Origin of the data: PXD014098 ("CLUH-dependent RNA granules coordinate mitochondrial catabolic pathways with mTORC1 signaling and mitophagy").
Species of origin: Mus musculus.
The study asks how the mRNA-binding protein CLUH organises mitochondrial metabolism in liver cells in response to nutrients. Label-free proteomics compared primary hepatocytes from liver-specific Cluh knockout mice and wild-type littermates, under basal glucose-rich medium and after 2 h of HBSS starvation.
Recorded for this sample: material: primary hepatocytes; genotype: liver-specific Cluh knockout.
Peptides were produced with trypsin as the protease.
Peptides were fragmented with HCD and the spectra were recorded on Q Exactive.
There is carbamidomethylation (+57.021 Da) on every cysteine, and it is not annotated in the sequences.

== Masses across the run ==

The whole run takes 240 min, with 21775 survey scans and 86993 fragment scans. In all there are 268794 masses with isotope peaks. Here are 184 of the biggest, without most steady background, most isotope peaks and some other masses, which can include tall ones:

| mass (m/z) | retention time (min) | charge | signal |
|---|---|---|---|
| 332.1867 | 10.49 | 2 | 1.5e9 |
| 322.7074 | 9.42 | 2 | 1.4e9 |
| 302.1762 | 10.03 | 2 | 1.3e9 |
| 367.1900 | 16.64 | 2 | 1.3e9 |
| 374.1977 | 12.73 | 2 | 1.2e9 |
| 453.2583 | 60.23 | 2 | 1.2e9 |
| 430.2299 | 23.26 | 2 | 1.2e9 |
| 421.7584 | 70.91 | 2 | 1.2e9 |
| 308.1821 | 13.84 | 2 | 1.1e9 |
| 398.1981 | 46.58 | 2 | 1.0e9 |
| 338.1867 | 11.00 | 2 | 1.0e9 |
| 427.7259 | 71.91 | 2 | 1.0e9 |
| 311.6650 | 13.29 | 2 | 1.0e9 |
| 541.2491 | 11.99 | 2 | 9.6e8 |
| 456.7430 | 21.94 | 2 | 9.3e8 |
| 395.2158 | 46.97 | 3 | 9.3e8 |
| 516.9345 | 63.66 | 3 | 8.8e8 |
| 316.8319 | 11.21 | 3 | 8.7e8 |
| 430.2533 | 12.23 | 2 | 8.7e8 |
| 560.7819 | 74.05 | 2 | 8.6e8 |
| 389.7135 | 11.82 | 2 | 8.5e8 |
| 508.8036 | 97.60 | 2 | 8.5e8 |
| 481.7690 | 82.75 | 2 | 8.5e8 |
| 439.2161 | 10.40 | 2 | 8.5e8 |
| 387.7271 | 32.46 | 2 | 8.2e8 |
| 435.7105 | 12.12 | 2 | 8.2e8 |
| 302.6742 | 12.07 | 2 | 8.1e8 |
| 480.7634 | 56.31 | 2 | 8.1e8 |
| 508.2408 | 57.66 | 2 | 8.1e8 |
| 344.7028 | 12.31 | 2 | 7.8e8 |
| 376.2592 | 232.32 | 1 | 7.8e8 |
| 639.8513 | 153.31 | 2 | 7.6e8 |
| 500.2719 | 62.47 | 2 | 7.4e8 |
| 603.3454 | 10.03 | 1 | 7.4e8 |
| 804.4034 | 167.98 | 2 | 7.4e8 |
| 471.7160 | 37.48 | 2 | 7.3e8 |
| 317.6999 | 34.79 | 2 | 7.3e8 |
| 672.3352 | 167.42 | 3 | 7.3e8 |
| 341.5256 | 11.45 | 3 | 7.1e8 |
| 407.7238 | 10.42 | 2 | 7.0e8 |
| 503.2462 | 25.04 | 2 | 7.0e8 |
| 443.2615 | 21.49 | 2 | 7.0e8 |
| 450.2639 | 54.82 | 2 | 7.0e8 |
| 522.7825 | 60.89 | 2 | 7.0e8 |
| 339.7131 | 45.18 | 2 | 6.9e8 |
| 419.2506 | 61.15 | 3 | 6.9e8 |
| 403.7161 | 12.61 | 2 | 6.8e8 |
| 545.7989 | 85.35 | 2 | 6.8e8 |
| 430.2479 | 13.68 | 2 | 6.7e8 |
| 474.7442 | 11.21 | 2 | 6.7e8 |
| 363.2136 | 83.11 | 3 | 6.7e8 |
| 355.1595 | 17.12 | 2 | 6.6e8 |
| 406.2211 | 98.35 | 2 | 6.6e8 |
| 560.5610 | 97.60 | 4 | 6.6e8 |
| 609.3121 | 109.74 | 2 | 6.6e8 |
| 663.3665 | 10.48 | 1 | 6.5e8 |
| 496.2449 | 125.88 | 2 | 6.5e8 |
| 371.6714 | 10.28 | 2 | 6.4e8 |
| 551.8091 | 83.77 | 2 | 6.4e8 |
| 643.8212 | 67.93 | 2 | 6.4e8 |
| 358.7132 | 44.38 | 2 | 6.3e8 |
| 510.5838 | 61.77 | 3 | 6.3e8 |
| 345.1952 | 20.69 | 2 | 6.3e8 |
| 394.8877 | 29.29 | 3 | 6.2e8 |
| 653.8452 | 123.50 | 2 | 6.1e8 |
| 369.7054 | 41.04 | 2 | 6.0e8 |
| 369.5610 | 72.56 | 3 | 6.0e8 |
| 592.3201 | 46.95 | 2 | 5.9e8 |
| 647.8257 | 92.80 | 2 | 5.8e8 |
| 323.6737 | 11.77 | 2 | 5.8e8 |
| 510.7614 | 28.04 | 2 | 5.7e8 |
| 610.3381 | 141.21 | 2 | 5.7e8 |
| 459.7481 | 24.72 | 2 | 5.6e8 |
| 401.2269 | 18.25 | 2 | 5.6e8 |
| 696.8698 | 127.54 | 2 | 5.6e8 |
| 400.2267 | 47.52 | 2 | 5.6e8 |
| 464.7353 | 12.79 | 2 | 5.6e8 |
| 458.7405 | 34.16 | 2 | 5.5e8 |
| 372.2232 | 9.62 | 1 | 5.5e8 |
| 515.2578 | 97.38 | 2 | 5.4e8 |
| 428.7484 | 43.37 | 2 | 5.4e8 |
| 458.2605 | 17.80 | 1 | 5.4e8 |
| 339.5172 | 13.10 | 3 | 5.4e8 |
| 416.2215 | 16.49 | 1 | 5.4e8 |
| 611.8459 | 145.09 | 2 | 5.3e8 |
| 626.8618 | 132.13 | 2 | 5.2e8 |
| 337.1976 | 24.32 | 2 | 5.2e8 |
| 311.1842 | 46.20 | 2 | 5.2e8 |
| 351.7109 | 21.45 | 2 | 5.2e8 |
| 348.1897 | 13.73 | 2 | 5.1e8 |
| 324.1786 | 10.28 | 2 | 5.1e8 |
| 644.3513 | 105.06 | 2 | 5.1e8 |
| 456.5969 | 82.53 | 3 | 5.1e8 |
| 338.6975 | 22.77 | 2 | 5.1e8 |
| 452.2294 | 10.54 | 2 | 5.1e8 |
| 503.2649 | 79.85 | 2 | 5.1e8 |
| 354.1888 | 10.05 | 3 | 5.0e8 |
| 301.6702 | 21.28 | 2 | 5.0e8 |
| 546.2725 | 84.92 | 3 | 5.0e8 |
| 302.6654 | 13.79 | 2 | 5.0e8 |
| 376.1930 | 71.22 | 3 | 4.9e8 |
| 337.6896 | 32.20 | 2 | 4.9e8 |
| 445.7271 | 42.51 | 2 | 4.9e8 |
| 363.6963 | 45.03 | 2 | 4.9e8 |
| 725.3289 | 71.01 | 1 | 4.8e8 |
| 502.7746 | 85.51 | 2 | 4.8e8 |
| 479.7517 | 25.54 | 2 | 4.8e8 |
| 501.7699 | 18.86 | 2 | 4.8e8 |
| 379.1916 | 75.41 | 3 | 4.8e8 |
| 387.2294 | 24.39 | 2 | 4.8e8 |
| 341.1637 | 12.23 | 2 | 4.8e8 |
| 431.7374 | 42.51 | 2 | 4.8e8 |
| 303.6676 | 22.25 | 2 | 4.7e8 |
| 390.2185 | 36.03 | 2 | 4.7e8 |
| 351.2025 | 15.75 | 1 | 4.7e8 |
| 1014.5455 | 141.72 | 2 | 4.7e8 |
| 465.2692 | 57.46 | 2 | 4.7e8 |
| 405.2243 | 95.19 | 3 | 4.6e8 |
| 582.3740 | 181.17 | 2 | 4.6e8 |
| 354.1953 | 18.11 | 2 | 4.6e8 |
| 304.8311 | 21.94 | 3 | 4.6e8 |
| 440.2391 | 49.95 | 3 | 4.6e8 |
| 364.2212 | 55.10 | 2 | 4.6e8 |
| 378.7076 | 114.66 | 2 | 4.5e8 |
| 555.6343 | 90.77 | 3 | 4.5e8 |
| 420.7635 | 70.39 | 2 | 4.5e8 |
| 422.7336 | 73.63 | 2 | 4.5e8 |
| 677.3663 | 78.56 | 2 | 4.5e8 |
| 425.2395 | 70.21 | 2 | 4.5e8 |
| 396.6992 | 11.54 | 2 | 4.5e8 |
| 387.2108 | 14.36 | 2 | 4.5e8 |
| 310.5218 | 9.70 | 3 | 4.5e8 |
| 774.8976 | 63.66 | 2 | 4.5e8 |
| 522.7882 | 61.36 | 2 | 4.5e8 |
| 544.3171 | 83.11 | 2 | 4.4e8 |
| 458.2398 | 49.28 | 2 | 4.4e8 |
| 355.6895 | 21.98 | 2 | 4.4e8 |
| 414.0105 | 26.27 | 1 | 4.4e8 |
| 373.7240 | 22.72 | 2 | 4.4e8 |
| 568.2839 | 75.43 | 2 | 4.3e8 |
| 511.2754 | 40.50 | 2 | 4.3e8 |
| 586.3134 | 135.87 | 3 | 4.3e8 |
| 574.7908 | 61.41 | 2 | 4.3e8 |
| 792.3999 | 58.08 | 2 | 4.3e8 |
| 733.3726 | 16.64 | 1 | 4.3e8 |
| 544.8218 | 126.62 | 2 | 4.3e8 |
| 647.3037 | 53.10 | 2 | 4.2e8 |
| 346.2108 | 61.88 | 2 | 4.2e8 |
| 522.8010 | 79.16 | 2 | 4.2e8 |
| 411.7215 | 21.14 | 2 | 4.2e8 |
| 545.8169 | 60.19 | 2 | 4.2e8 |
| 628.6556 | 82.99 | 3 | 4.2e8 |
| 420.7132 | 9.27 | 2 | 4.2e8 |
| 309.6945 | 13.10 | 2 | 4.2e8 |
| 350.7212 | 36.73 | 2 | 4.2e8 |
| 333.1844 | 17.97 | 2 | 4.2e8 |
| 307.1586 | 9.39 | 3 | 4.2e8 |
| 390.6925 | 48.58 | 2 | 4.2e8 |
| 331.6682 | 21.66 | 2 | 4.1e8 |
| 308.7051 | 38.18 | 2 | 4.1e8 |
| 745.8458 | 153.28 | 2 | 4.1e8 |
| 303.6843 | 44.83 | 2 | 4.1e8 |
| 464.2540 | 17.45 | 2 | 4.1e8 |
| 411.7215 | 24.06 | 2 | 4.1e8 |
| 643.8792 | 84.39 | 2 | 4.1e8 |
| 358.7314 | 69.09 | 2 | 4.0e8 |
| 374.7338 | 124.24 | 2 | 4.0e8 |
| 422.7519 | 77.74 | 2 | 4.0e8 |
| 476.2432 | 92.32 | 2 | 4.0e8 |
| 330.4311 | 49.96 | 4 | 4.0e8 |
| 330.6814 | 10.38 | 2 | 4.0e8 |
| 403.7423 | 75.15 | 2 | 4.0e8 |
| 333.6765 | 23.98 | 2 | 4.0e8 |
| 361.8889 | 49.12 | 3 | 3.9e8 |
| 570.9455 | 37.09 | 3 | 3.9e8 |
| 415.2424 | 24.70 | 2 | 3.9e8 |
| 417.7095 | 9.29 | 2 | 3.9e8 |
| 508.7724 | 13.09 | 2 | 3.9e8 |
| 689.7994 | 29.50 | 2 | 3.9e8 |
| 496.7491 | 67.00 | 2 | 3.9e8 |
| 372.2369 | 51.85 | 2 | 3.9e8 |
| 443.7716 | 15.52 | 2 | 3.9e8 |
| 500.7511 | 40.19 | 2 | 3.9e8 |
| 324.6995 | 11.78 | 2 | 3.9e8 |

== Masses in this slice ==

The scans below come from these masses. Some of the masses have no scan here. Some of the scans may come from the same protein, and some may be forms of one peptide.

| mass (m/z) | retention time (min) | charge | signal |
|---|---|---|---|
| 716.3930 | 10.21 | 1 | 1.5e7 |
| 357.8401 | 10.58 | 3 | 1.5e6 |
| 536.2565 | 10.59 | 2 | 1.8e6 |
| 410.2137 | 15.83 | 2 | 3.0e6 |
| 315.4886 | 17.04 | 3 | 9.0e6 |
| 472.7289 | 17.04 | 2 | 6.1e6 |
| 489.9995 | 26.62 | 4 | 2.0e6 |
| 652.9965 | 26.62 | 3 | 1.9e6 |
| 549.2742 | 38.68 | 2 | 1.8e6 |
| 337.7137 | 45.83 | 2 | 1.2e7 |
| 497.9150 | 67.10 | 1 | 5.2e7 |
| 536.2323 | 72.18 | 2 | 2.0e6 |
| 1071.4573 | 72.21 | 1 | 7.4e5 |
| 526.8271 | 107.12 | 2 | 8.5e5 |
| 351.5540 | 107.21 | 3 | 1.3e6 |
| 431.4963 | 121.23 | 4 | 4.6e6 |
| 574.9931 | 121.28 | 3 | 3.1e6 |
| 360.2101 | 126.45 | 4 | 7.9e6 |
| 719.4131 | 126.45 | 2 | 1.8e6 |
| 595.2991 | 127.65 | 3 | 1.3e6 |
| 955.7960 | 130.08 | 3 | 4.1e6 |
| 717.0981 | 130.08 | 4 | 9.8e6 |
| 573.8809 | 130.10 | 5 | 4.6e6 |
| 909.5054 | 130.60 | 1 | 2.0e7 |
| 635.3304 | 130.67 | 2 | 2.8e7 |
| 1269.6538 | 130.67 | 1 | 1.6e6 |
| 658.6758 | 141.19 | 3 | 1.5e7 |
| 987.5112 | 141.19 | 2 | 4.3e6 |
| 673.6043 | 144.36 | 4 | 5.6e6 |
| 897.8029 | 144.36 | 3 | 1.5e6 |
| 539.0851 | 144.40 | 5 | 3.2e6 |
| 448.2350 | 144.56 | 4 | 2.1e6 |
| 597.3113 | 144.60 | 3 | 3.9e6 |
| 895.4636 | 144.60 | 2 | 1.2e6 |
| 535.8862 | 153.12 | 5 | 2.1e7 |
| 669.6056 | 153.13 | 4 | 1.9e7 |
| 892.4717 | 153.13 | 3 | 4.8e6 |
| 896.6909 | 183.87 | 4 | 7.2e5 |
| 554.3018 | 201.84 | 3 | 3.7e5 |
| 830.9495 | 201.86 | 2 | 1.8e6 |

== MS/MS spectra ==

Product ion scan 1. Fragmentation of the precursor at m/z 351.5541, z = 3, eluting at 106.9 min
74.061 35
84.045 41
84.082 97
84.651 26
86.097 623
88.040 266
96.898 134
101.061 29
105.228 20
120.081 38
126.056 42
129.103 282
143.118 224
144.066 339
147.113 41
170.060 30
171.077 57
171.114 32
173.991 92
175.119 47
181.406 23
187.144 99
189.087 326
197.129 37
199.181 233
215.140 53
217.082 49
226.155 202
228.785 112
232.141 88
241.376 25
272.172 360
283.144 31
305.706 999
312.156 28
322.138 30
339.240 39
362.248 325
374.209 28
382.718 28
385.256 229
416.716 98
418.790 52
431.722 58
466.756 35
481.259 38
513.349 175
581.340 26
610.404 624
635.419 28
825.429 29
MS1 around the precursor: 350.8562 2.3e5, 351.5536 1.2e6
Proposed peptide: DTLLPKLPR
Confidence: high, 99%
Assignments: 175.119 (y1), 272.172 (y2), 385.256 (y3), 513.349 (y4), 610.404 (y5), 305.706 (y5²⁺), 362.248 (y6²⁺), 418.790 (y7²⁺), 217.082 (b2), 312.156 (b3-H2O), 88.040 (a1), 189.087 (a2), 187.144 (internal TL-CO), 197.129 (internal TL-H2O), 215.140 (internal TL), 226.155 (internal PK), 339.240 (internal LPK), 74.061 (T immonium), 84.082 (K-NH3 immonium), 86.097 (L/I immonium)

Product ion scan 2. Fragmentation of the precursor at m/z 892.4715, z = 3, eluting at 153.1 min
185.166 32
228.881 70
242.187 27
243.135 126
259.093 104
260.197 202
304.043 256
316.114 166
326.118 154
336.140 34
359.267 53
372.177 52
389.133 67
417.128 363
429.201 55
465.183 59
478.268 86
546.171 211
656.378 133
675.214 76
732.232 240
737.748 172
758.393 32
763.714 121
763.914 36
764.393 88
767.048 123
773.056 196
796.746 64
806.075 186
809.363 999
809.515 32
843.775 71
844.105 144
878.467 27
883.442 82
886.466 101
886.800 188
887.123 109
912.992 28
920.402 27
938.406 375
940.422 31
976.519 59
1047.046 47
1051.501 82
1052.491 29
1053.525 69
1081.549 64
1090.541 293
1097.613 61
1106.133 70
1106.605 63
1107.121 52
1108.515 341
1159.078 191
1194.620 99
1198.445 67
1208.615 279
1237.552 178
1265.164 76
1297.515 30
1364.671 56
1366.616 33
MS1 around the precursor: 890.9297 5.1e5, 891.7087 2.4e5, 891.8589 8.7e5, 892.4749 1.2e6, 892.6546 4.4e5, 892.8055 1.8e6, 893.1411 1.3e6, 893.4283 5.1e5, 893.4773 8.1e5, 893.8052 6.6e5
Proposed peptide: MGFEPLAYRGLETGSREVVSHVIK
Confidence: fairly high, 90%
Assignments: 260.197 (y2), 359.267 (y3), 656.378 (y12²⁺), 1106.133 (y20²⁺), 336.140 (b3), 465.183 (b4), 1364.671 (b12), 883.442 (b16²⁺), 1047.046 (b19²⁺), 1090.541 (b20²⁺), 1159.078 (b21²⁺), 1208.615 (b22²⁺), 1265.164 (b23²⁺), 242.187 (y2-H2O), 1097.613 (y20-NH3²⁺), 1081.549 (b20-H2O²⁺), 886.466 (prec-H2O³⁺), 886.800 (prec-NH3³⁺)

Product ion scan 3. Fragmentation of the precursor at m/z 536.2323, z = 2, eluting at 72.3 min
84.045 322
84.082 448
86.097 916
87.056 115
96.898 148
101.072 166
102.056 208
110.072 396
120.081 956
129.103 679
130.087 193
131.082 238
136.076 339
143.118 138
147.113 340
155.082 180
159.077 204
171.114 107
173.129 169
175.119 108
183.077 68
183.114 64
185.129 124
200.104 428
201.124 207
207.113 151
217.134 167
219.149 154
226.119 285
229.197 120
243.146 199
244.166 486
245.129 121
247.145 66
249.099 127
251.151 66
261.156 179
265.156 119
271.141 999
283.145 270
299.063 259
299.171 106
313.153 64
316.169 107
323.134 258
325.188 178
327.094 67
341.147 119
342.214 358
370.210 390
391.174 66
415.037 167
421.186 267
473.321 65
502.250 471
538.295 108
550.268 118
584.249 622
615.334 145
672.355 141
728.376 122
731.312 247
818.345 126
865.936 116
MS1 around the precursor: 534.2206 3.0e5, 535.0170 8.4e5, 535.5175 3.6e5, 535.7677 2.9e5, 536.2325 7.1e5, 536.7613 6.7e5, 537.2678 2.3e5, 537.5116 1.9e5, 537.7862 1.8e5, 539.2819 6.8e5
Proposed peptide: [Gln->pyro-Glu]-QAASFYCNK
Confidence: high, 99%
Assignments: 147.113 (y1), 261.156 (y2), 421.186 (y3), 584.249 (y4), 731.312 (y5), 818.345 (y6), 183.077 (b2), 341.147 (b4), 129.103 (y1-H2O), 130.087 (y1-NH3), 243.146 (y2-H2O), 323.134 (b4-H2O), 84.045 (a1), 155.082 (a2), 226.119 (a3), 313.153 (a4), 84.082 (K-NH3 immonium), 87.056 (N immonium), 101.072 (Q immonium), 120.081 (F immonium), 136.076 (Y immonium)

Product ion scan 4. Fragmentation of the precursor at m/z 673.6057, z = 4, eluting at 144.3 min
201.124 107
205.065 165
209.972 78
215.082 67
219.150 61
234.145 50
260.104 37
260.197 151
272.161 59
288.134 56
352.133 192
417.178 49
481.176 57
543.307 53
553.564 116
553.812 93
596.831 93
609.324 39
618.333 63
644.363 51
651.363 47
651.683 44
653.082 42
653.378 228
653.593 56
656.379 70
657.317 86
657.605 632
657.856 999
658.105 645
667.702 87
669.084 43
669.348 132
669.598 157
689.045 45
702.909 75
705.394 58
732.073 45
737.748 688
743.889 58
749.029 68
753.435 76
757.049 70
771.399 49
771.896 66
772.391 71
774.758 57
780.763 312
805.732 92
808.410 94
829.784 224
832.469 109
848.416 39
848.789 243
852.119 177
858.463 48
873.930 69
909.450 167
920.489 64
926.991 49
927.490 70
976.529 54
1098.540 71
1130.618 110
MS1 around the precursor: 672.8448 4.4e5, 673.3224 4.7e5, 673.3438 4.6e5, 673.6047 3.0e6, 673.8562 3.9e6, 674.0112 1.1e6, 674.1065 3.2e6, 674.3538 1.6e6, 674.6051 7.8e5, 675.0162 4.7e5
Relative to scan 2, the neutral mass is about 16.00 Da heavier. Recurring here: scan 2's y2 and y12²⁺. Shifted by that mass, divided by the ion's charge: scan 2's b3 to 352.133, b4 to 481.176, b20²⁺ to 1098.540.
Proposed peptide: M[Oxidation]GFEPLAYRGLETGSREVVSHVIK
Confidence: fairly high, 90%
Assignments: 260.197 (y2), 656.379 (y12²⁺), 667.702 (y18³⁺), 705.394 (y19³⁺), 737.748 (y20³⁺), 780.763 (y21³⁺), 829.784 (y22³⁺), 848.789 (y23³⁺), 205.065 (b2), 352.133 (b3), 481.176 (b4), 1098.540 (b20²⁺), 288.134 (b3-CH4SO), 417.178 (b4-CH4SO), 657.605 (prec-CH4SO⁴⁺), 669.348 (prec-NH3⁴⁺), 657.856 (prec-CH4SO⁴⁺ isotope), 658.105 (prec-CH4SO⁴⁺ 2nd isotope), 669.598 (prec-NH3⁴⁺ isotope)

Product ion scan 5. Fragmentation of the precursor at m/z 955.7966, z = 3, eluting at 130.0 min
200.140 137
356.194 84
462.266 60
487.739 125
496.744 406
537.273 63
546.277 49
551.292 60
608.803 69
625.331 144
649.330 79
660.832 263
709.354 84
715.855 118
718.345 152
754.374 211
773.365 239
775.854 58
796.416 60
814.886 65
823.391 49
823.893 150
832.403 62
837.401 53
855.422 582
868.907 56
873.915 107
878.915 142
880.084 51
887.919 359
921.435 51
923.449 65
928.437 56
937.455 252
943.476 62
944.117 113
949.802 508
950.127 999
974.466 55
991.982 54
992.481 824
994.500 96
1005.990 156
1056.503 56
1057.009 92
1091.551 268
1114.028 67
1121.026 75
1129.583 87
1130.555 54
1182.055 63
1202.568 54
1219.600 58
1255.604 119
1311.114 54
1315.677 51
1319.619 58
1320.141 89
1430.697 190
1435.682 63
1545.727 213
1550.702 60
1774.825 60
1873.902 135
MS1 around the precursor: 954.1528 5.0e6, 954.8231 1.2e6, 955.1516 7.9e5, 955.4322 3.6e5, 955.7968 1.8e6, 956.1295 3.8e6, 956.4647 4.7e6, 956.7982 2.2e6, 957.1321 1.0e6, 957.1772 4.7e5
Proposed peptide: NLQFHRFWSVDDTQVHTEYSSLR
Confidence: high, 99%
Assignments: 462.266 (y4), 625.331 (y5), 754.374 (y6), 855.422 (y7), 992.481 (y8), 496.744 (y8²⁺), 1091.551 (y9), 546.277 (y9²⁺), 1219.600 (y10), 660.832 (y11²⁺), 1435.682 (y12), 718.345 (y12²⁺), 1550.702 (y13), 775.854 (y13²⁺), 868.907 (y15²⁺), 1182.055 (y19²⁺), 1255.604 (y20²⁺), 1319.619 (y21²⁺), 880.084 (y21³⁺), 356.194 (b3), 796.416 (b6), 1129.583 (b8), 608.803 (b9²⁺), 1315.677 (b10), 1430.697 (b11), 715.855 (b11²⁺), 1545.727 (b12), 773.365 (b12²⁺), 823.893 (b13²⁺), 1774.825 (b14), 887.919 (b14²⁺), 1873.902 (b15), 937.455 (b15²⁺), 1005.990 (b16²⁺), 1056.503 (b17²⁺), 1121.026 (b18²⁺), 1202.568 (b19²⁺), 837.401 (y7-H2O), 974.466 (y8-H2O), 487.739 (y8-H2O²⁺), 537.273 (y9-H2O²⁺), 1311.114 (y21-NH3²⁺), 649.330 (b10-H2O²⁺), 814.886 (b13-H2O²⁺), 878.915 (b14-H2O²⁺), 928.437 (b15-H2O²⁺), 200.140 (a2), 949.802 (prec-H2O³⁺), 950.127 (prec-NH3³⁺), 1057.009 (b17²⁺ isotope)

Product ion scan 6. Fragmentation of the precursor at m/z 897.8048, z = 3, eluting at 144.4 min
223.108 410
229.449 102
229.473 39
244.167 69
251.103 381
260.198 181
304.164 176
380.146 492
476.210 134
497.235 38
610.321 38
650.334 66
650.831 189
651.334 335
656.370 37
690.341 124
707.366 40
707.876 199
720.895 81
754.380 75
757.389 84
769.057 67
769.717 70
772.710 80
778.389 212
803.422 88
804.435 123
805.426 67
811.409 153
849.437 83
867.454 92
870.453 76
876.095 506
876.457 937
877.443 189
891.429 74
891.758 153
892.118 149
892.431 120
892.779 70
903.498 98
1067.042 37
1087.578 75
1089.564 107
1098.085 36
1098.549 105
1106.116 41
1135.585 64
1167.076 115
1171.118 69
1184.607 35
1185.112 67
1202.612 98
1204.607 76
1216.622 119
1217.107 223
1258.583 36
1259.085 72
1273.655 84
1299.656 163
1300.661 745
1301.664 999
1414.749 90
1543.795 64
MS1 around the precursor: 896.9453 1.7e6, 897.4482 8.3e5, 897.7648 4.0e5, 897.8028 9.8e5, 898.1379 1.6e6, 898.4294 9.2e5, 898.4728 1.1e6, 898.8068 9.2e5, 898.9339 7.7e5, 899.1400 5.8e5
Same neutral mass as scan 4, at another charge and at about the same time. Shared peaks include scan 4's b20²⁺, y2 and y12²⁺.
Proposed peptide: M[Oxidation]GFEPLAYRGLETGSREVVSHVIK
Confidence: fairly high, 90%
Assignments: 260.198 (y2), 656.370 (y12²⁺), 720.895 (y13²⁺), 1106.116 (y20²⁺), 891.429 (b16²⁺), 1098.549 (b20²⁺), 1167.076 (b21²⁺), 1216.622 (b22²⁺), 892.118 (prec-NH3³⁺)

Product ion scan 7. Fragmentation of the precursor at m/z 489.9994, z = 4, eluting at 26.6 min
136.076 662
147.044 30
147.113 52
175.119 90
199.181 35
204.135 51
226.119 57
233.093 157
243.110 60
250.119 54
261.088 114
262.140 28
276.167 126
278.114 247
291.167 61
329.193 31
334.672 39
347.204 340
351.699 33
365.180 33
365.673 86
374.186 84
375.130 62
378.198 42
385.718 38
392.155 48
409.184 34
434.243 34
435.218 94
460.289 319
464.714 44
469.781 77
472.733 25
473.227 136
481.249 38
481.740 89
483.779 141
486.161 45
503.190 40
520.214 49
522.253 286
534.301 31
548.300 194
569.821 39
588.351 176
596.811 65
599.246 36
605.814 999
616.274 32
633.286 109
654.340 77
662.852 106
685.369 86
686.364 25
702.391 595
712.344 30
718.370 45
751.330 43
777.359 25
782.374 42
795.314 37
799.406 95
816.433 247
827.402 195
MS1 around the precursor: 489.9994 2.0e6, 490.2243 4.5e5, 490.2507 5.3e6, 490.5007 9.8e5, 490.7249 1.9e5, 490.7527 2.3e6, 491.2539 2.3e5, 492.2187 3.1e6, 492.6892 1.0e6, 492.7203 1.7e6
Proposed peptide: IRAGSREPVEDPQSGSSGK
Confidence: high, 99%
Assignments: 147.113 (y1), 204.135 (y2), 291.167 (y3), 378.198 (y4), 435.218 (y5), 522.253 (y6), 374.186 (y8²⁺), 385.718 (b7²⁺), 434.243 (b8²⁺), 483.779 (b9²⁺), 548.300 (b10²⁺), 605.814 (b11²⁺), 654.340 (b12²⁺), 718.370 (b13²⁺), 633.286 (y7-NH3), 365.180 (y8-H2O²⁺), 365.673 (y8-NH3²⁺), 596.811 (b11-H2O²⁺)

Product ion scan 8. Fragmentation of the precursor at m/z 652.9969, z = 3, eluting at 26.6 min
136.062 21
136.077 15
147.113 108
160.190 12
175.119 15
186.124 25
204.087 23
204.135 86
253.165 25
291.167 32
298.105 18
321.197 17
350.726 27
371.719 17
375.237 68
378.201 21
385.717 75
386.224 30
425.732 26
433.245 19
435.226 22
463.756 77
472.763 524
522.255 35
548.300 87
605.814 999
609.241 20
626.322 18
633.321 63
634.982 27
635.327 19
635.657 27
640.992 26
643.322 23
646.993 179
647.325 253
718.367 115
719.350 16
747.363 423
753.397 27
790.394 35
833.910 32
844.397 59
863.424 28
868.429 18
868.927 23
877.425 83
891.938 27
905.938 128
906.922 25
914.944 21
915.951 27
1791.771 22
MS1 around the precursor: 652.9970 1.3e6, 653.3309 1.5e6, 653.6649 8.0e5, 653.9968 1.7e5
Same neutral mass as scan 7, at another charge and at about the same time. Recurring here: scan 7's b10²⁺, b11²⁺, b13²⁺, y1, y2, y3, y4 and y6.
Proposed peptide: IRAGSREPVEDPQSGSSGK
Confidence: high, 99%
Assignments: 147.113 (y1), 204.135 (y2), 291.167 (y3), 378.201 (y4), 522.255 (y6), 747.363 (y8), 844.397 (y17²⁺), 321.197 (b6²⁺), 385.717 (b7²⁺), 548.300 (b10²⁺), 605.814 (b11²⁺), 718.367 (b13²⁺), 790.394 (b15²⁺), 833.910 (b16²⁺), 877.425 (b17²⁺), 905.938 (b18²⁺), 186.124 (y2-H2O), 253.165 (b2-NH3), 753.397 (b7-NH3), 425.732 (b8-NH3²⁺), 868.429 (b17-H2O²⁺), 646.993 (prec-H2O³⁺), 647.325 (prec-NH3³⁺), 868.927 (b17-H2O²⁺ isotope)

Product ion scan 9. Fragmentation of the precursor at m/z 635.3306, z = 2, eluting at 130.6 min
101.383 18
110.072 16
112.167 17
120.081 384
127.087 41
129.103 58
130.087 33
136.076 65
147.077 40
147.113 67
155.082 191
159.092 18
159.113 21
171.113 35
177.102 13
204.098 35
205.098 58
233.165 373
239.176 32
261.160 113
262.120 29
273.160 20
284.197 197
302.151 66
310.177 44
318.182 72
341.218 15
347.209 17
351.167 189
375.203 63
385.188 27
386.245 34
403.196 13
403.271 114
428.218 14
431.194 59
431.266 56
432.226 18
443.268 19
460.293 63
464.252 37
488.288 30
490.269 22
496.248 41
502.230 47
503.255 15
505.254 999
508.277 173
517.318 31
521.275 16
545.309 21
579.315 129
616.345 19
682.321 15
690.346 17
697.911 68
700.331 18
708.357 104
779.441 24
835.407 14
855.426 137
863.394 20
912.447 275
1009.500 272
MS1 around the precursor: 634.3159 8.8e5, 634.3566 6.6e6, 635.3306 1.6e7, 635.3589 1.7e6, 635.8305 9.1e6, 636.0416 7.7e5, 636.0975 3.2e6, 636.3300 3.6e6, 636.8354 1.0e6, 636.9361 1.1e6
Proposed peptide: FLPGFEAPTYK
Confidence: high, 99%
Assignments: 147.113 (y1), 310.177 (y2), 508.277 (y4), 579.315 (y5), 708.357 (y6), 855.426 (y7), 428.218 (y7²⁺), 912.447 (y8), 1009.500 (y9), 505.254 (y9²⁺), 261.160 (b2), 129.103 (y1-H2O), 130.087 (y1-NH3), 490.269 (y4-H2O), 690.346 (y6-H2O), 496.248 (y9-H2O²⁺), 233.165 (a2), 127.087 (internal PG-CO), 155.082 (internal PG), 177.102 (internal GF-CO), 205.098 (internal GF), 302.151 (internal PGF), 431.194 (internal PGFE), 502.230 (internal PGFEA), 120.081 (F immonium), 136.076 (Y immonium)

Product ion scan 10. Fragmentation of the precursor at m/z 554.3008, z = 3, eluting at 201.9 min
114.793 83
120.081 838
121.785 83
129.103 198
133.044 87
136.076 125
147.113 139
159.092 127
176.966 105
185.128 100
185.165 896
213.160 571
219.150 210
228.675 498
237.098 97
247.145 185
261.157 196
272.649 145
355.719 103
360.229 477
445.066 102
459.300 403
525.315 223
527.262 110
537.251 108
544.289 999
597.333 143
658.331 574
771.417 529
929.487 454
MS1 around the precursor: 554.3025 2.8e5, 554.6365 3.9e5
Proposed peptide: IVFVLCSALNPWNK
Confidence: high, 99%
Assignments: 147.113 (y1), 261.157 (y2), 544.289 (y4), 272.649 (y4²⁺), 658.331 (y5), 771.417 (y6), 929.487 (y8), 213.160 (b2), 360.229 (b3), 459.300 (b4), 129.103 (y1-H2O), 527.262 (y4-NH3), 185.165 (a2), 185.128 (internal AL), 219.150 (internal VF-CO), 247.145 (internal VF), 120.081 (F immonium), 133.044 (C(cam) immonium), 159.092 (W immonium)

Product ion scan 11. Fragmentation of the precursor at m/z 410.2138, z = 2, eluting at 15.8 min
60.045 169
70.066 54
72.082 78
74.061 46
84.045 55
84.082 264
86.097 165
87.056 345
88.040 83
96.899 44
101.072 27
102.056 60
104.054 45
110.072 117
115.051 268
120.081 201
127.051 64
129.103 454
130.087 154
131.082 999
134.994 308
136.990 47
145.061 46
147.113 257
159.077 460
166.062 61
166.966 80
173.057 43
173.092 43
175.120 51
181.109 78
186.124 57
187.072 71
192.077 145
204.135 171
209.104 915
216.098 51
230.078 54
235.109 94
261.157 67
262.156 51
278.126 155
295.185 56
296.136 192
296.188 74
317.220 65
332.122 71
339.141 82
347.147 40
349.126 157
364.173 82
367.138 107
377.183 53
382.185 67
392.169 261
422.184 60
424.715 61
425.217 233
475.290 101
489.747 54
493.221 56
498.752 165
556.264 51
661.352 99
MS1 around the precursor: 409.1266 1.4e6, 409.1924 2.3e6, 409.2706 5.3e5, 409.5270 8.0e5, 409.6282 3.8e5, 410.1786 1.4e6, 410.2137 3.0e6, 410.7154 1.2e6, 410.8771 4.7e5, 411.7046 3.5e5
Proposed peptide: SAGEGTLGK
Confidence: high, 99%
Assignments: 147.113 (y1), 204.135 (y2), 317.220 (y3), 475.290 (y5), 661.352 (y7), 159.077 (b2), 216.098 (b3), 129.103 (y1-H2O), 130.087 (y1-NH3), 186.124 (y2-H2O), 60.045 (a1), 131.082 (a2), 74.061 (T immonium), 84.045 (E-H2O immonium), 84.082 (K-NH3 immonium), 86.097 (L/I immonium), 102.056 (E immonium)

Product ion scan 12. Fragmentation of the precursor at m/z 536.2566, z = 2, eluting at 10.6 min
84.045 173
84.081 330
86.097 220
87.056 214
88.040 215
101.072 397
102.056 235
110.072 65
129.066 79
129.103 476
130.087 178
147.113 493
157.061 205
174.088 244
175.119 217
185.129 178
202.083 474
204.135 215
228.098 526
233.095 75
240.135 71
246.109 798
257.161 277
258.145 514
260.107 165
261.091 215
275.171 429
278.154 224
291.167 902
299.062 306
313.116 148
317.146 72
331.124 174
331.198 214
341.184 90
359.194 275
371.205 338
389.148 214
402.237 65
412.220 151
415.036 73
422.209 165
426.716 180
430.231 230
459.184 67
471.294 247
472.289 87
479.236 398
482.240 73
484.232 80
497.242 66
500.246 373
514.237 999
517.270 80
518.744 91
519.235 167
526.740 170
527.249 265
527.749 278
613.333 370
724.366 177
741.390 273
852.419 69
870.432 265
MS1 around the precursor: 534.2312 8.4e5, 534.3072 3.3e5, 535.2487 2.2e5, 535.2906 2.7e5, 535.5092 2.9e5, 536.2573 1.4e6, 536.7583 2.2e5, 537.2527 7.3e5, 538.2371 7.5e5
Proposed peptide: NSEQIESHK
Confidence: high, 99%
Assignments: 147.113 (y1), 371.205 (y3), 500.246 (y4), 613.333 (y5), 741.390 (y6), 870.432 (y7), 479.236 (y8²⁺), 202.083 (b2), 331.124 (b3), 459.184 (b4), 129.103 (y1-H2O), 130.087 (y1-NH3), 482.240 (y4-H2O), 724.366 (y6-NH3), 852.419 (y7-H2O), 426.716 (y7-H2O²⁺), 313.116 (b3-H2O), 87.056 (a1), 174.088 (a2), 527.249 (prec-H2O²⁺), 527.749 (prec-NH3²⁺), 84.045 (E-H2O immonium), 84.081 (K-NH3 immonium), 86.097 (L/I immonium), 101.072 (Q immonium), 102.056 (E immonium), 110.072 (H immonium)

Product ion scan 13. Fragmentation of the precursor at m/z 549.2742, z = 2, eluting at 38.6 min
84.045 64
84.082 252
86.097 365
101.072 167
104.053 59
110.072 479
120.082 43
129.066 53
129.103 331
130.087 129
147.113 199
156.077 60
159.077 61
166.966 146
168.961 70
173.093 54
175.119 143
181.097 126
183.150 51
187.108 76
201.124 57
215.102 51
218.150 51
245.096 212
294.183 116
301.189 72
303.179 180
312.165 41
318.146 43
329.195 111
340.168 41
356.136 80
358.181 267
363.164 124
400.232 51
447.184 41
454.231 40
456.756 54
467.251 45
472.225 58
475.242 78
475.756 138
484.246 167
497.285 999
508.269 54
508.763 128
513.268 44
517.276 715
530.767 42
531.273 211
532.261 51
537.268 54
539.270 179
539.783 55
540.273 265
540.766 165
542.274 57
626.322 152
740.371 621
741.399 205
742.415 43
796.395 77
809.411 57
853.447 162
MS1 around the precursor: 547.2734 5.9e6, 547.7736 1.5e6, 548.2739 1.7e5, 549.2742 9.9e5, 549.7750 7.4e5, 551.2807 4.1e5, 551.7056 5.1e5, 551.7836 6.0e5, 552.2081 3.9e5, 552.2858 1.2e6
Proposed peptide: M[Oxidation]PINEPAPGR
Confidence: high, 99%
Assignments: 175.119 (y1), 329.195 (y3), 400.232 (y4), 497.285 (y5), 626.322 (y6), 740.371 (y7), 475.756 (y9²⁺), 245.096 (b2), 358.181 (b3), 472.225 (b4), 312.165 (y3-NH3), 181.097 (b2-CH4SO), 294.183 (b3-CH4SO), 340.168 (b3-H2O), 537.268 (b5-CH4SO), 517.276 (prec-CH4SO²⁺), 540.273 (prec-H2O²⁺), 540.766 (prec-NH3²⁺), 454.231 (internal PINE), 84.045 (E-H2O immonium), 86.097 (L/I immonium), 104.053 (M immonium)

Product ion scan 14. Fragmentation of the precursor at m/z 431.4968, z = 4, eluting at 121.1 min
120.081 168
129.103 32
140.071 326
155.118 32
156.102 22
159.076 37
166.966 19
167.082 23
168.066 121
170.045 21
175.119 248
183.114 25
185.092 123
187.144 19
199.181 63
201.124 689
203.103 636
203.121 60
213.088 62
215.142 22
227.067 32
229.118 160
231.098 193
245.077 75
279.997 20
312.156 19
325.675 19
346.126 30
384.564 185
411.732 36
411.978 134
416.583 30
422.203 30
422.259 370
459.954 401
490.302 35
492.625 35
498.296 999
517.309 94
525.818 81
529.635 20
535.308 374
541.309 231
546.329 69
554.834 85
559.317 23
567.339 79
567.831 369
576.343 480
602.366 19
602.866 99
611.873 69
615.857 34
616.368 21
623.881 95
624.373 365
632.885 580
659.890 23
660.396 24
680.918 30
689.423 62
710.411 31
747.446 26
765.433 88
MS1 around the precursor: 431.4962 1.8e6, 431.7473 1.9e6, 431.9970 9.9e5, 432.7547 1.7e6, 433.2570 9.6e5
Proposed peptide: TEDIITAIRHLRER
Confidence: high, 99%
Assignments: 175.119 (y1), 710.411 (y5), 490.302 (y7²⁺), 525.818 (y8²⁺), 576.343 (y9²⁺), 384.564 (y9³⁺), 632.885 (y10²⁺), 422.259 (y10³⁺), 689.423 (y11²⁺), 459.954 (y11³⁺), 498.296 (y12³⁺), 541.309 (y13³⁺), 231.098 (b2), 346.126 (b3), 517.309 (y8-NH3²⁺), 567.339 (y9-H2O²⁺), 567.831 (y9-NH3²⁺), 623.881 (y10-H2O²⁺), 624.373 (y10-NH3²⁺), 680.918 (y11-NH3²⁺), 213.088 (b2-H2O), 203.103 (a2), 187.144 (internal IT-CO), 201.124 (internal DI-CO), 215.142 (internal IT), 227.067 (internal ED-H2O), 229.118 (internal DI), 245.077 (internal ED)

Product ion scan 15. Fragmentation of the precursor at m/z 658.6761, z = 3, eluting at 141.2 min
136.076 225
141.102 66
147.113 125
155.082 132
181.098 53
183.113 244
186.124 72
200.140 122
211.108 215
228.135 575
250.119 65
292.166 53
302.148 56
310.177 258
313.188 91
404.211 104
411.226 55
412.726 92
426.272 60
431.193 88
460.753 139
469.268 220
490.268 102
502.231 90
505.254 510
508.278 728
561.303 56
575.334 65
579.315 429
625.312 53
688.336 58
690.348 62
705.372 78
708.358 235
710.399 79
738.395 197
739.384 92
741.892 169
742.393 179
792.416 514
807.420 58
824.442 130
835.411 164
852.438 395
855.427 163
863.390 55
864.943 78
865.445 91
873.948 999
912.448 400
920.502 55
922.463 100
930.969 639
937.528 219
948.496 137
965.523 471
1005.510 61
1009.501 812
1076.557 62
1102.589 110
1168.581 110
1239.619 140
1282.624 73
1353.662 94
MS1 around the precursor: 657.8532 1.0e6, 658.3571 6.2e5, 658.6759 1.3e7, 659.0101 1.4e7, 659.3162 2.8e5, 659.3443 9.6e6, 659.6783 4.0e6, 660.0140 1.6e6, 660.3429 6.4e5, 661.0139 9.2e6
Against scan 9, the neutral mass is about 704.36 Da heavier. Recurring here: scan 9's y2, y4, y5, y6, y7, y8, y9 and y9²⁺. Moved by the same mass: scan 9's b2 to 965.523 (b8 here).
Proposed peptide: INYTGRFLPGFEAPTYK
Confidence: high, 99%
Assignments: 147.113 (y1), 310.177 (y2), 411.226 (y3), 508.278 (y4), 579.315 (y5), 708.358 (y6), 855.427 (y7), 912.448 (y8), 1009.501 (y9), 505.254 (y9²⁺), 741.892 (y13²⁺), 792.416 (y14²⁺), 873.948 (y15²⁺), 930.969 (y16²⁺), 228.135 (b2), 705.372 (b6), 852.438 (b7), 965.523 (b8), 292.166 (y2-H2O), 490.268 (y4-H2O), 561.303 (y5-H2O), 690.348 (y6-H2O), 864.943 (y15-H2O²⁺), 922.463 (y16-NH3²⁺), 211.108 (b2-NH3), 688.336 (b6-NH3), 835.411 (b7-NH3), 948.496 (b8-NH3), 200.140 (a2), 824.442 (a7), 937.528 (a8), 155.082 (internal PG), 302.148 (internal PGF), 431.193 (internal PGFE), 502.231 (internal PGFEA), 136.076 (Y immonium), 742.393 (y13²⁺ isotope), 865.445 (y15-H2O²⁺ isotope)

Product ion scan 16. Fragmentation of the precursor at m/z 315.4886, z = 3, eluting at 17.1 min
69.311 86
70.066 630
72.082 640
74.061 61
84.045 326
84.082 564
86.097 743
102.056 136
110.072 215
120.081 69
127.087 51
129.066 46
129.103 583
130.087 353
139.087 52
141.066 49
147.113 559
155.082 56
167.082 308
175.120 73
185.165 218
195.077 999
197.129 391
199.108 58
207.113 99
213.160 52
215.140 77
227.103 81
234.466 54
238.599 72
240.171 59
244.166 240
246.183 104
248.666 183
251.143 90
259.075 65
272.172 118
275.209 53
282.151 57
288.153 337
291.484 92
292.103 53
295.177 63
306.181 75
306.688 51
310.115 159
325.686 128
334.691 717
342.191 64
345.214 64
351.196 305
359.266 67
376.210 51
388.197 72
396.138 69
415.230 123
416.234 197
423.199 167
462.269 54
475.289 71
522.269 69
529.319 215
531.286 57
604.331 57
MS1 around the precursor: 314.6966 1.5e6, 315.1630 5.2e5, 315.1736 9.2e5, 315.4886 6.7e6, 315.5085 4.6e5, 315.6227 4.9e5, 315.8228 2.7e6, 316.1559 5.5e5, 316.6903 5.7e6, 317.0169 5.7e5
Proposed peptide: EM[Oxidation]GDHLVK
Confidence: high, 99%
Assignments: 147.113 (y1), 74.061 (y1²⁺), 246.183 (y2), 359.266 (y3), 248.666 (y4²⁺), 306.181 (y5²⁺), 334.691 (y6²⁺), 129.103 (y1-H2O), 130.087 (y1-NH3), 325.686 (y6-H2O²⁺), 259.075 (b2-H2O), 102.056 (a1), 310.115 (internal GDH), 423.199 (internal GDHL), 72.082 (V immonium), 84.045 (E-H2O immonium), 84.082 (K-NH3 immonium), 86.097 (L/I immonium), 110.072 (H immonium)

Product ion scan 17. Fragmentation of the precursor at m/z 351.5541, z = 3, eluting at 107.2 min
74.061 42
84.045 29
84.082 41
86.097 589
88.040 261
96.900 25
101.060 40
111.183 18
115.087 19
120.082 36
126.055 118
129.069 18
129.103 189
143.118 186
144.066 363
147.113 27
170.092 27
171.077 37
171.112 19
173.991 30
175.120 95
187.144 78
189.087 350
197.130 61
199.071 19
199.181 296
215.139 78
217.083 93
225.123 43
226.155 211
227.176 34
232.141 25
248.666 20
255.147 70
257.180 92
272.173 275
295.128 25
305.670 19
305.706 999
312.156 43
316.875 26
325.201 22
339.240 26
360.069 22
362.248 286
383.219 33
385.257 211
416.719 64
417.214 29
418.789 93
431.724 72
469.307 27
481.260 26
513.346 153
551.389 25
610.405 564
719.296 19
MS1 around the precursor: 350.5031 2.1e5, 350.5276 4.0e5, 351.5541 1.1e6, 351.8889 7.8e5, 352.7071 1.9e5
Same precursor as scan 1 and at about the same time. Shared peaks include scan 1's y1, y2, y3, y4, y5, y5²⁺, y6²⁺ and y7²⁺.
Proposed peptide: DTLLPKLPR
Confidence: high, 99%
Assignments: 175.120 (y1), 272.173 (y2), 385.257 (y3), 513.346 (y4), 257.180 (y4²⁺), 610.405 (y5), 305.706 (y5²⁺), 362.248 (y6²⁺), 418.789 (y7²⁺), 217.083 (b2), 255.147 (y2-NH3), 248.666 (y4-NH3²⁺), 199.071 (b2-H2O), 312.156 (b3-H2O), 88.040 (a1), 189.087 (a2), 187.144 (internal TL-CO), 197.130 (internal TL-H2O), 199.181 (internal LL-CO), 215.139 (internal TL), 226.155 (internal PK), 227.176 (internal LL), 339.240 (internal LPK), 74.061 (T immonium), 84.082 (K-NH3 immonium), 86.097 (L/I immonium)

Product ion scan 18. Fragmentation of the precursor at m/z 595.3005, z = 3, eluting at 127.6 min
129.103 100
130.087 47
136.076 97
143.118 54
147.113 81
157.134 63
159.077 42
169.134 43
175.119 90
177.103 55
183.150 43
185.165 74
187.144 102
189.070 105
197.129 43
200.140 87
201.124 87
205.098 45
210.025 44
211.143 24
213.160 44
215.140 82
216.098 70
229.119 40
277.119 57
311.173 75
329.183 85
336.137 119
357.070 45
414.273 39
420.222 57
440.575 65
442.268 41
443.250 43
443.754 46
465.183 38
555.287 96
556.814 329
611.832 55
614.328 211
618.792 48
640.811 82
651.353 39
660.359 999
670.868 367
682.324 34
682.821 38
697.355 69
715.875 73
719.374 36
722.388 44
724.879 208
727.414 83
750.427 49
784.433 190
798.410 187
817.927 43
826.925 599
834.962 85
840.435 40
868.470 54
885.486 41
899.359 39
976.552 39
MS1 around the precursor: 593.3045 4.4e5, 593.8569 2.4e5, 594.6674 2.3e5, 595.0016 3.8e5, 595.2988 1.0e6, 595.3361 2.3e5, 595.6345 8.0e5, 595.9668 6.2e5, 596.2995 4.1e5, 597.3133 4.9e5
Proposed peptide: MGFEPLAYRGLETGSR
Confidence: high, 99%
Assignments: 175.119 (y1), 420.222 (y4), 719.374 (y7), 555.287 (y10²⁺), 611.832 (y11²⁺), 660.359 (y12²⁺), 724.879 (y13²⁺), 798.410 (y14²⁺), 826.925 (y15²⁺), 189.070 (b2), 336.137 (b3), 465.183 (b4), 651.353 (y12-H2O²⁺), 715.875 (y13-H2O²⁺), 817.927 (y15-H2O²⁺), 159.077 (internal TG), 177.103 (internal GF-CO), 183.150 (internal PL-CO), 205.098 (internal GF), 211.143 (internal PL), 277.119 (internal FE), 136.076 (Y immonium)

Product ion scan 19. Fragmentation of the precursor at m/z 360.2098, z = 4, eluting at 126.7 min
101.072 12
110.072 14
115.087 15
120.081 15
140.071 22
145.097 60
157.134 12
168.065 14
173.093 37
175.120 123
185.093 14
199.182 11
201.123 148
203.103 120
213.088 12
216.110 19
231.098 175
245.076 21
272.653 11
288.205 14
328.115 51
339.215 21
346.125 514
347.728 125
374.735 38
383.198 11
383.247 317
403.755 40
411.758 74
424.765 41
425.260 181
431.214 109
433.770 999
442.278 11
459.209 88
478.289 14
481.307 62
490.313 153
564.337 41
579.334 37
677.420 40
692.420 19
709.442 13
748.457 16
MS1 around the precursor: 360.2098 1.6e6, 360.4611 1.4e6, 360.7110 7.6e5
Relative to scan 14, the neutral mass is about 285.15 Da lighter. The peaks in common include that scan's b2, b3 and y1. Moved by the same mass, divided by the ion's charge: that scan's y5 to 425.260 (y3 here), y7²⁺ to 347.728 (y5²⁺ here), y8²⁺ to 383.247 (y6²⁺ here), y9²⁺ to 433.770 (y7²⁺ here), y10²⁺ to 490.313 (y8²⁺ here).
Proposed peptide: TEDIITAIRHLR
Confidence: high, 99%
Assignments: 175.120 (y1), 288.205 (y2), 425.260 (y3), 347.728 (y5²⁺), 383.247 (y6²⁺), 433.770 (y7²⁺), 490.313 (y8²⁺), 231.098 (b2), 346.125 (b3), 459.209 (b4), 564.337 (y4-NH3), 677.420 (y5-NH3), 339.215 (y5-NH3²⁺), 748.457 (y6-NH3), 374.735 (y6-NH3²⁺), 424.765 (y7-H2O²⁺), 481.307 (y8-H2O²⁺), 213.088 (b2-H2O), 328.115 (b3-H2O), 203.103 (a2), 431.214 (a4), 145.097 (internal TA-CO), 173.093 (internal TA), 245.076 (internal ED), 442.278 (internal TAIR), 478.289 (internal AIRH), 110.072 (H immonium)

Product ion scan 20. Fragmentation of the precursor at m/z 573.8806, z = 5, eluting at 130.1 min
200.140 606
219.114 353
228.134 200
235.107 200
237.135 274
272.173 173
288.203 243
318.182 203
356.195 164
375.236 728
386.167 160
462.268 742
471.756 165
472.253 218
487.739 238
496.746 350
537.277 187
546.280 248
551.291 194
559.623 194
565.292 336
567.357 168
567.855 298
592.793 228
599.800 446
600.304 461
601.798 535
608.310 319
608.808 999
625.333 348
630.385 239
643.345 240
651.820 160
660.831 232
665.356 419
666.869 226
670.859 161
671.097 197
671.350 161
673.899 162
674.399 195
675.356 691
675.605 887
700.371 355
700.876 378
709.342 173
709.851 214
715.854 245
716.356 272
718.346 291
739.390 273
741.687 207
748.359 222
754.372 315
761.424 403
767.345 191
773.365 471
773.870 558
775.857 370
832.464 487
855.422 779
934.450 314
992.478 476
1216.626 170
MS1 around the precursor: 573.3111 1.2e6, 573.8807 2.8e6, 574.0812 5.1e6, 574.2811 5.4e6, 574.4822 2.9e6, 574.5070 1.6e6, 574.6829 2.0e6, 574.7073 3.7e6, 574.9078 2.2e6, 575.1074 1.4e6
Same neutral mass as scan 5, in a different charge state and at about the same time. Recurring here: that scan's y6, y7, y8, y8²⁺, y9²⁺, y11²⁺, y12²⁺ and y13²⁺.
Proposed peptide: NLQFHRFWSVDDTQVHTEYSSLR
Confidence: high, 99%
Assignments: 288.203 (y2), 375.236 (y3), 462.268 (y4), 625.333 (y5), 754.372 (y6), 855.422 (y7), 992.478 (y8), 496.746 (y8²⁺), 546.280 (y9²⁺), 660.831 (y11²⁺), 718.346 (y12²⁺), 775.857 (y13²⁺), 228.134 (b2), 356.195 (b3), 472.253 (b7²⁺), 565.292 (b8²⁺), 608.808 (b9²⁺), 715.854 (b11²⁺), 773.365 (b12²⁺), 608.310 (y5-NH3), 487.739 (y8-H2O²⁺), 537.277 (y9-H2O²⁺), 601.798 (y10-NH3²⁺), 651.820 (y11-H2O²⁺), 709.342 (y12-H2O²⁺), 767.345 (y13-NH3²⁺), 599.800 (b9-H2O²⁺), 200.140 (a2), 237.135 (internal VH), 600.304 (b9-H2O²⁺ isotope), 716.356 (b11²⁺ isotope), 773.870 (b12²⁺ isotope)

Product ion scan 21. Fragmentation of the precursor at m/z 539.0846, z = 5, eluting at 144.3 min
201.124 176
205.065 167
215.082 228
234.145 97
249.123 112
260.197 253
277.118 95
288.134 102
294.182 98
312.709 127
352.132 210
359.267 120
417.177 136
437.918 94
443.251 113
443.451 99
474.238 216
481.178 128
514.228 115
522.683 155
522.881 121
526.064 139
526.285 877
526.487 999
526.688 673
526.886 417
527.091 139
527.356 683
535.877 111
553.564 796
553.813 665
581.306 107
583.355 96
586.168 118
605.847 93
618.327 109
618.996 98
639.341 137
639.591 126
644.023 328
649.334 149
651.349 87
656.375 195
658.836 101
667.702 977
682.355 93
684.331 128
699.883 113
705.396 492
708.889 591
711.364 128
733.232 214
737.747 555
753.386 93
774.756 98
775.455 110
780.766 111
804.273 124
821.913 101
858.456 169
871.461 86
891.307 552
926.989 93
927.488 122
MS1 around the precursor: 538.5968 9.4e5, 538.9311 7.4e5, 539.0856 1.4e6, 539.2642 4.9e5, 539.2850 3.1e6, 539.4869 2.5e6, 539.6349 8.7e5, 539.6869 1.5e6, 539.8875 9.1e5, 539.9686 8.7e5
Same neutral mass as scan 4, in a different charge state and at about the same time. Shared peaks include that scan's b3, b4, y2, y12²⁺, y18³⁺, y19³⁺, y20³⁺ and y21³⁺.
Proposed peptide: M[Oxidation]GFEPLAYRGLETGSREVVSHVIK
Confidence: fairly high, 90%
Assignments: 260.197 (y2), 359.267 (y3), 583.355 (y5), 605.847 (y11²⁺), 656.375 (y12²⁺), 437.918 (y12³⁺), 644.023 (y17³⁺), 667.702 (y18³⁺), 705.396 (y19³⁺), 737.747 (y20³⁺), 780.766 (y21³⁺), 205.065 (b2), 352.132 (b3), 481.178 (b4), 288.134 (b3-CH4SO), 417.177 (b4-CH4SO), 514.228 (b5-CH4SO), 526.285 (prec-CH4SO⁵⁺), 526.487 (prec-CH4SO⁵⁺ isotope), 526.688 (prec-CH4SO⁵⁺ 2nd isotope), 526.886 (prec-CH4SO⁵⁺ 3rd isotope)

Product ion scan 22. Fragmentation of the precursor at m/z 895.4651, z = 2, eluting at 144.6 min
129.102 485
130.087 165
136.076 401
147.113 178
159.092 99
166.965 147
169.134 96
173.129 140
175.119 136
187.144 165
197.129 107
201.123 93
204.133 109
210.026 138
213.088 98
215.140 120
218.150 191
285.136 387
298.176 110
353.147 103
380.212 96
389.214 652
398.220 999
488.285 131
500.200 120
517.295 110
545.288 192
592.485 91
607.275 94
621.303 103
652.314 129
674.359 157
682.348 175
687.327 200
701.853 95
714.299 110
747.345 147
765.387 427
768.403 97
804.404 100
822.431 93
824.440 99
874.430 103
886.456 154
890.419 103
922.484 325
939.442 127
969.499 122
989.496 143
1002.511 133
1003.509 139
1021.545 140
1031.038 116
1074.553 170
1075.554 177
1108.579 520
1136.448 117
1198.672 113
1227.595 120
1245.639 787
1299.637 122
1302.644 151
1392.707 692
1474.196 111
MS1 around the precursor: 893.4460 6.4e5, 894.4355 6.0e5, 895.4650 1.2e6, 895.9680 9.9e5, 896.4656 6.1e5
Proposed peptide: FLHFHSVTFWVGNAK
Confidence: high, 99%
Assignments: 147.113 (y1), 218.150 (y2), 389.214 (y4), 488.285 (y5), 674.359 (y6), 922.484 (y8), 1021.545 (y9), 1108.579 (y10), 1245.639 (y11), 1392.707 (y12), 765.387 (y13²⁺), 398.220 (b3), 545.288 (b4), 682.348 (b5), 969.499 (b8), 1302.644 (b10), 129.102 (y1-H2O), 130.087 (y1-NH3), 201.123 (y2-NH3), 804.404 (y7-NH3), 380.212 (b3-H2O), 517.295 (a4), 886.456 (prec-H2O²⁺), 285.136 (internal HF), 159.092 (W immonium)

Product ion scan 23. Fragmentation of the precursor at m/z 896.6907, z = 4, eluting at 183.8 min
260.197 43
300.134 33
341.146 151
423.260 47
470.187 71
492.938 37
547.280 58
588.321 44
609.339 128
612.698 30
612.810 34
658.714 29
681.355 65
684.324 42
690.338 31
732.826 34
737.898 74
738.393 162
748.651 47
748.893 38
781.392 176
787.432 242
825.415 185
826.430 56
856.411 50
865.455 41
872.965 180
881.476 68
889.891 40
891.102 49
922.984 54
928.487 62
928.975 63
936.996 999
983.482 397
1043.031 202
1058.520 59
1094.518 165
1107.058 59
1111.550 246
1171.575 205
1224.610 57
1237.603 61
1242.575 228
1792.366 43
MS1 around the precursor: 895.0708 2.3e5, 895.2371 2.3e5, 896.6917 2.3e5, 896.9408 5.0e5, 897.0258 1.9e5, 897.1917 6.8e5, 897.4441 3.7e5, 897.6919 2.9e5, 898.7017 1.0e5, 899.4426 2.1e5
Proposed peptide: LPRCNLEIIDHIVGNQPDQEMQSASEWYLK
Confidence: high, 99%
Assignments: 260.197 (y2), 423.260 (y3), 609.339 (y4), 825.415 (y6), 983.482 (y8), 1111.550 (y9), 1242.575 (y10), 681.355 (b11²⁺), 737.898 (b12²⁺), 787.432 (b13²⁺), 872.965 (b15²⁺), 936.996 (b16²⁺), 1043.031 (b18²⁺), 1107.058 (b19²⁺), 1171.575 (b20²⁺), 781.392 (b20³⁺), 1094.518 (y9-NH3), 928.487 (b16-NH3²⁺), 1792.366 (prec²⁺), 341.146 (internal QPD), 470.187 (internal PDQE)

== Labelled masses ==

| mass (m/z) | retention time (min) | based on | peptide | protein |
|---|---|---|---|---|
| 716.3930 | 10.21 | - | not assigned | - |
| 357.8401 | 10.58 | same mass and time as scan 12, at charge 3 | NSEQIESHK | Lrrfip1 |
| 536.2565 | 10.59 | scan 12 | NSEQIESHK | Lrrfip1 |
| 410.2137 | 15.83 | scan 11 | SAGEGTLGK | Lrrfip1 |
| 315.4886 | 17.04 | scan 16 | EM[Oxidation]GDHLVK | Hpd |
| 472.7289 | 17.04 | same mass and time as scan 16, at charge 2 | EM[Oxidation]GDHLVK | Hpd |
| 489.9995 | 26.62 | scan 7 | IRAGSREPVEDPQSGSSGK | Lrrfip1 |
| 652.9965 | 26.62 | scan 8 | IRAGSREPVEDPQSGSSGK | Lrrfip1 |
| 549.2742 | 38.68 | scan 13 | M[Oxidation]PINEPAPGR | Hpd |
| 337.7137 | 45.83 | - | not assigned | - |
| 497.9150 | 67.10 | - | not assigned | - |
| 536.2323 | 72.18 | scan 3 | [Gln->pyro-Glu]-QAASFYCNK | Hpd |
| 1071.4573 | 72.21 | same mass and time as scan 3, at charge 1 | [Gln->pyro-Glu]-QAASFYCNK | Hpd |
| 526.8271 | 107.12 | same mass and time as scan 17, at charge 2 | DTLLPKLPR | Hpd |
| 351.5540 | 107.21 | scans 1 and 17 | DTLLPKLPR | Hpd |
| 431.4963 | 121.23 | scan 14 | TEDIITAIRHLRER | Hpd |
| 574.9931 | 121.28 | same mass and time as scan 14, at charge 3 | TEDIITAIRHLRER | Hpd |
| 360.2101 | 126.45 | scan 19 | TEDIITAIRHLR | Hpd |
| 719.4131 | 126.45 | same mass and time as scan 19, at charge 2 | TEDIITAIRHLR | Hpd |
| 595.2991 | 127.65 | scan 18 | MGFEPLAYRGLETGSR | Hpd |
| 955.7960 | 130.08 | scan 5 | NLQFHRFWSVDDTQVHTEYSSLR | Hpd |
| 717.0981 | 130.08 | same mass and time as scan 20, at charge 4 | NLQFHRFWSVDDTQVHTEYSSLR | Hpd |
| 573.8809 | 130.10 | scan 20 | NLQFHRFWSVDDTQVHTEYSSLR | Hpd |
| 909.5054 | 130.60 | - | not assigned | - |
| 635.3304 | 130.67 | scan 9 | FLPGFEAPTYK | Hpd |
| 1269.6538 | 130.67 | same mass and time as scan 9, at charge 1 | FLPGFEAPTYK | Hpd |
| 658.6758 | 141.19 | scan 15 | INYTGRFLPGFEAPTYK | Hpd |
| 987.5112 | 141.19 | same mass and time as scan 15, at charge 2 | INYTGRFLPGFEAPTYK | Hpd |
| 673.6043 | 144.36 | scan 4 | M[Oxidation]GFEPLAYRGLETGSREVVSHVIK | Hpd |
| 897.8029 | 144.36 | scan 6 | M[Oxidation]GFEPLAYRGLETGSREVVSHVIK | Hpd |
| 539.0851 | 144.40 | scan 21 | M[Oxidation]GFEPLAYRGLETGSREVVSHVIK | Hpd |
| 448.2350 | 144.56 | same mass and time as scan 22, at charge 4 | FLHFHSVTFWVGNAK | Hpd |
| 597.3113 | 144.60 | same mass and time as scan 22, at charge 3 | FLHFHSVTFWVGNAK | Hpd |
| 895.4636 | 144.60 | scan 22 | FLHFHSVTFWVGNAK | Hpd |
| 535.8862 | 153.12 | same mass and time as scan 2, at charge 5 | MGFEPLAYRGLETGSREVVSHVIK | Hpd |
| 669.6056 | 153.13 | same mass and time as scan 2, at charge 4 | MGFEPLAYRGLETGSREVVSHVIK | Hpd |
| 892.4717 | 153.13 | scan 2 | MGFEPLAYRGLETGSREVVSHVIK | Hpd |
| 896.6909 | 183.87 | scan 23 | LPRCNLEIIDHIVGNQPDQEMQSASEWYLK | Hpd |
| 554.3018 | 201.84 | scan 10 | IVFVLCSALNPWNK | Hpd |
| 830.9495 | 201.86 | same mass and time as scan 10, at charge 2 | IVFVLCSALNPWNK | Hpd |

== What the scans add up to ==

- Scans 1, 2, 3, 4, 5, 6, 9, 10, 13, 14, 15, 16, 17, 18, 19, 20, 21, 22 and 23: 14 peptides of 4-hydroxyphenylpyruvate dioxygenase (Hpd, P49429). These scans cover residues 16-63, 67-88, 150-225, 238-247 and 271-284 of its 393 residues.
- Scans 7, 8, 11 and 12: 3 peptides of Leucine-rich repeat flightless-interacting protein 1 (Lrrfip1, Q3UZ39). These scans cover residues 234-242, 328-336 and 610-628 of its 729 residues.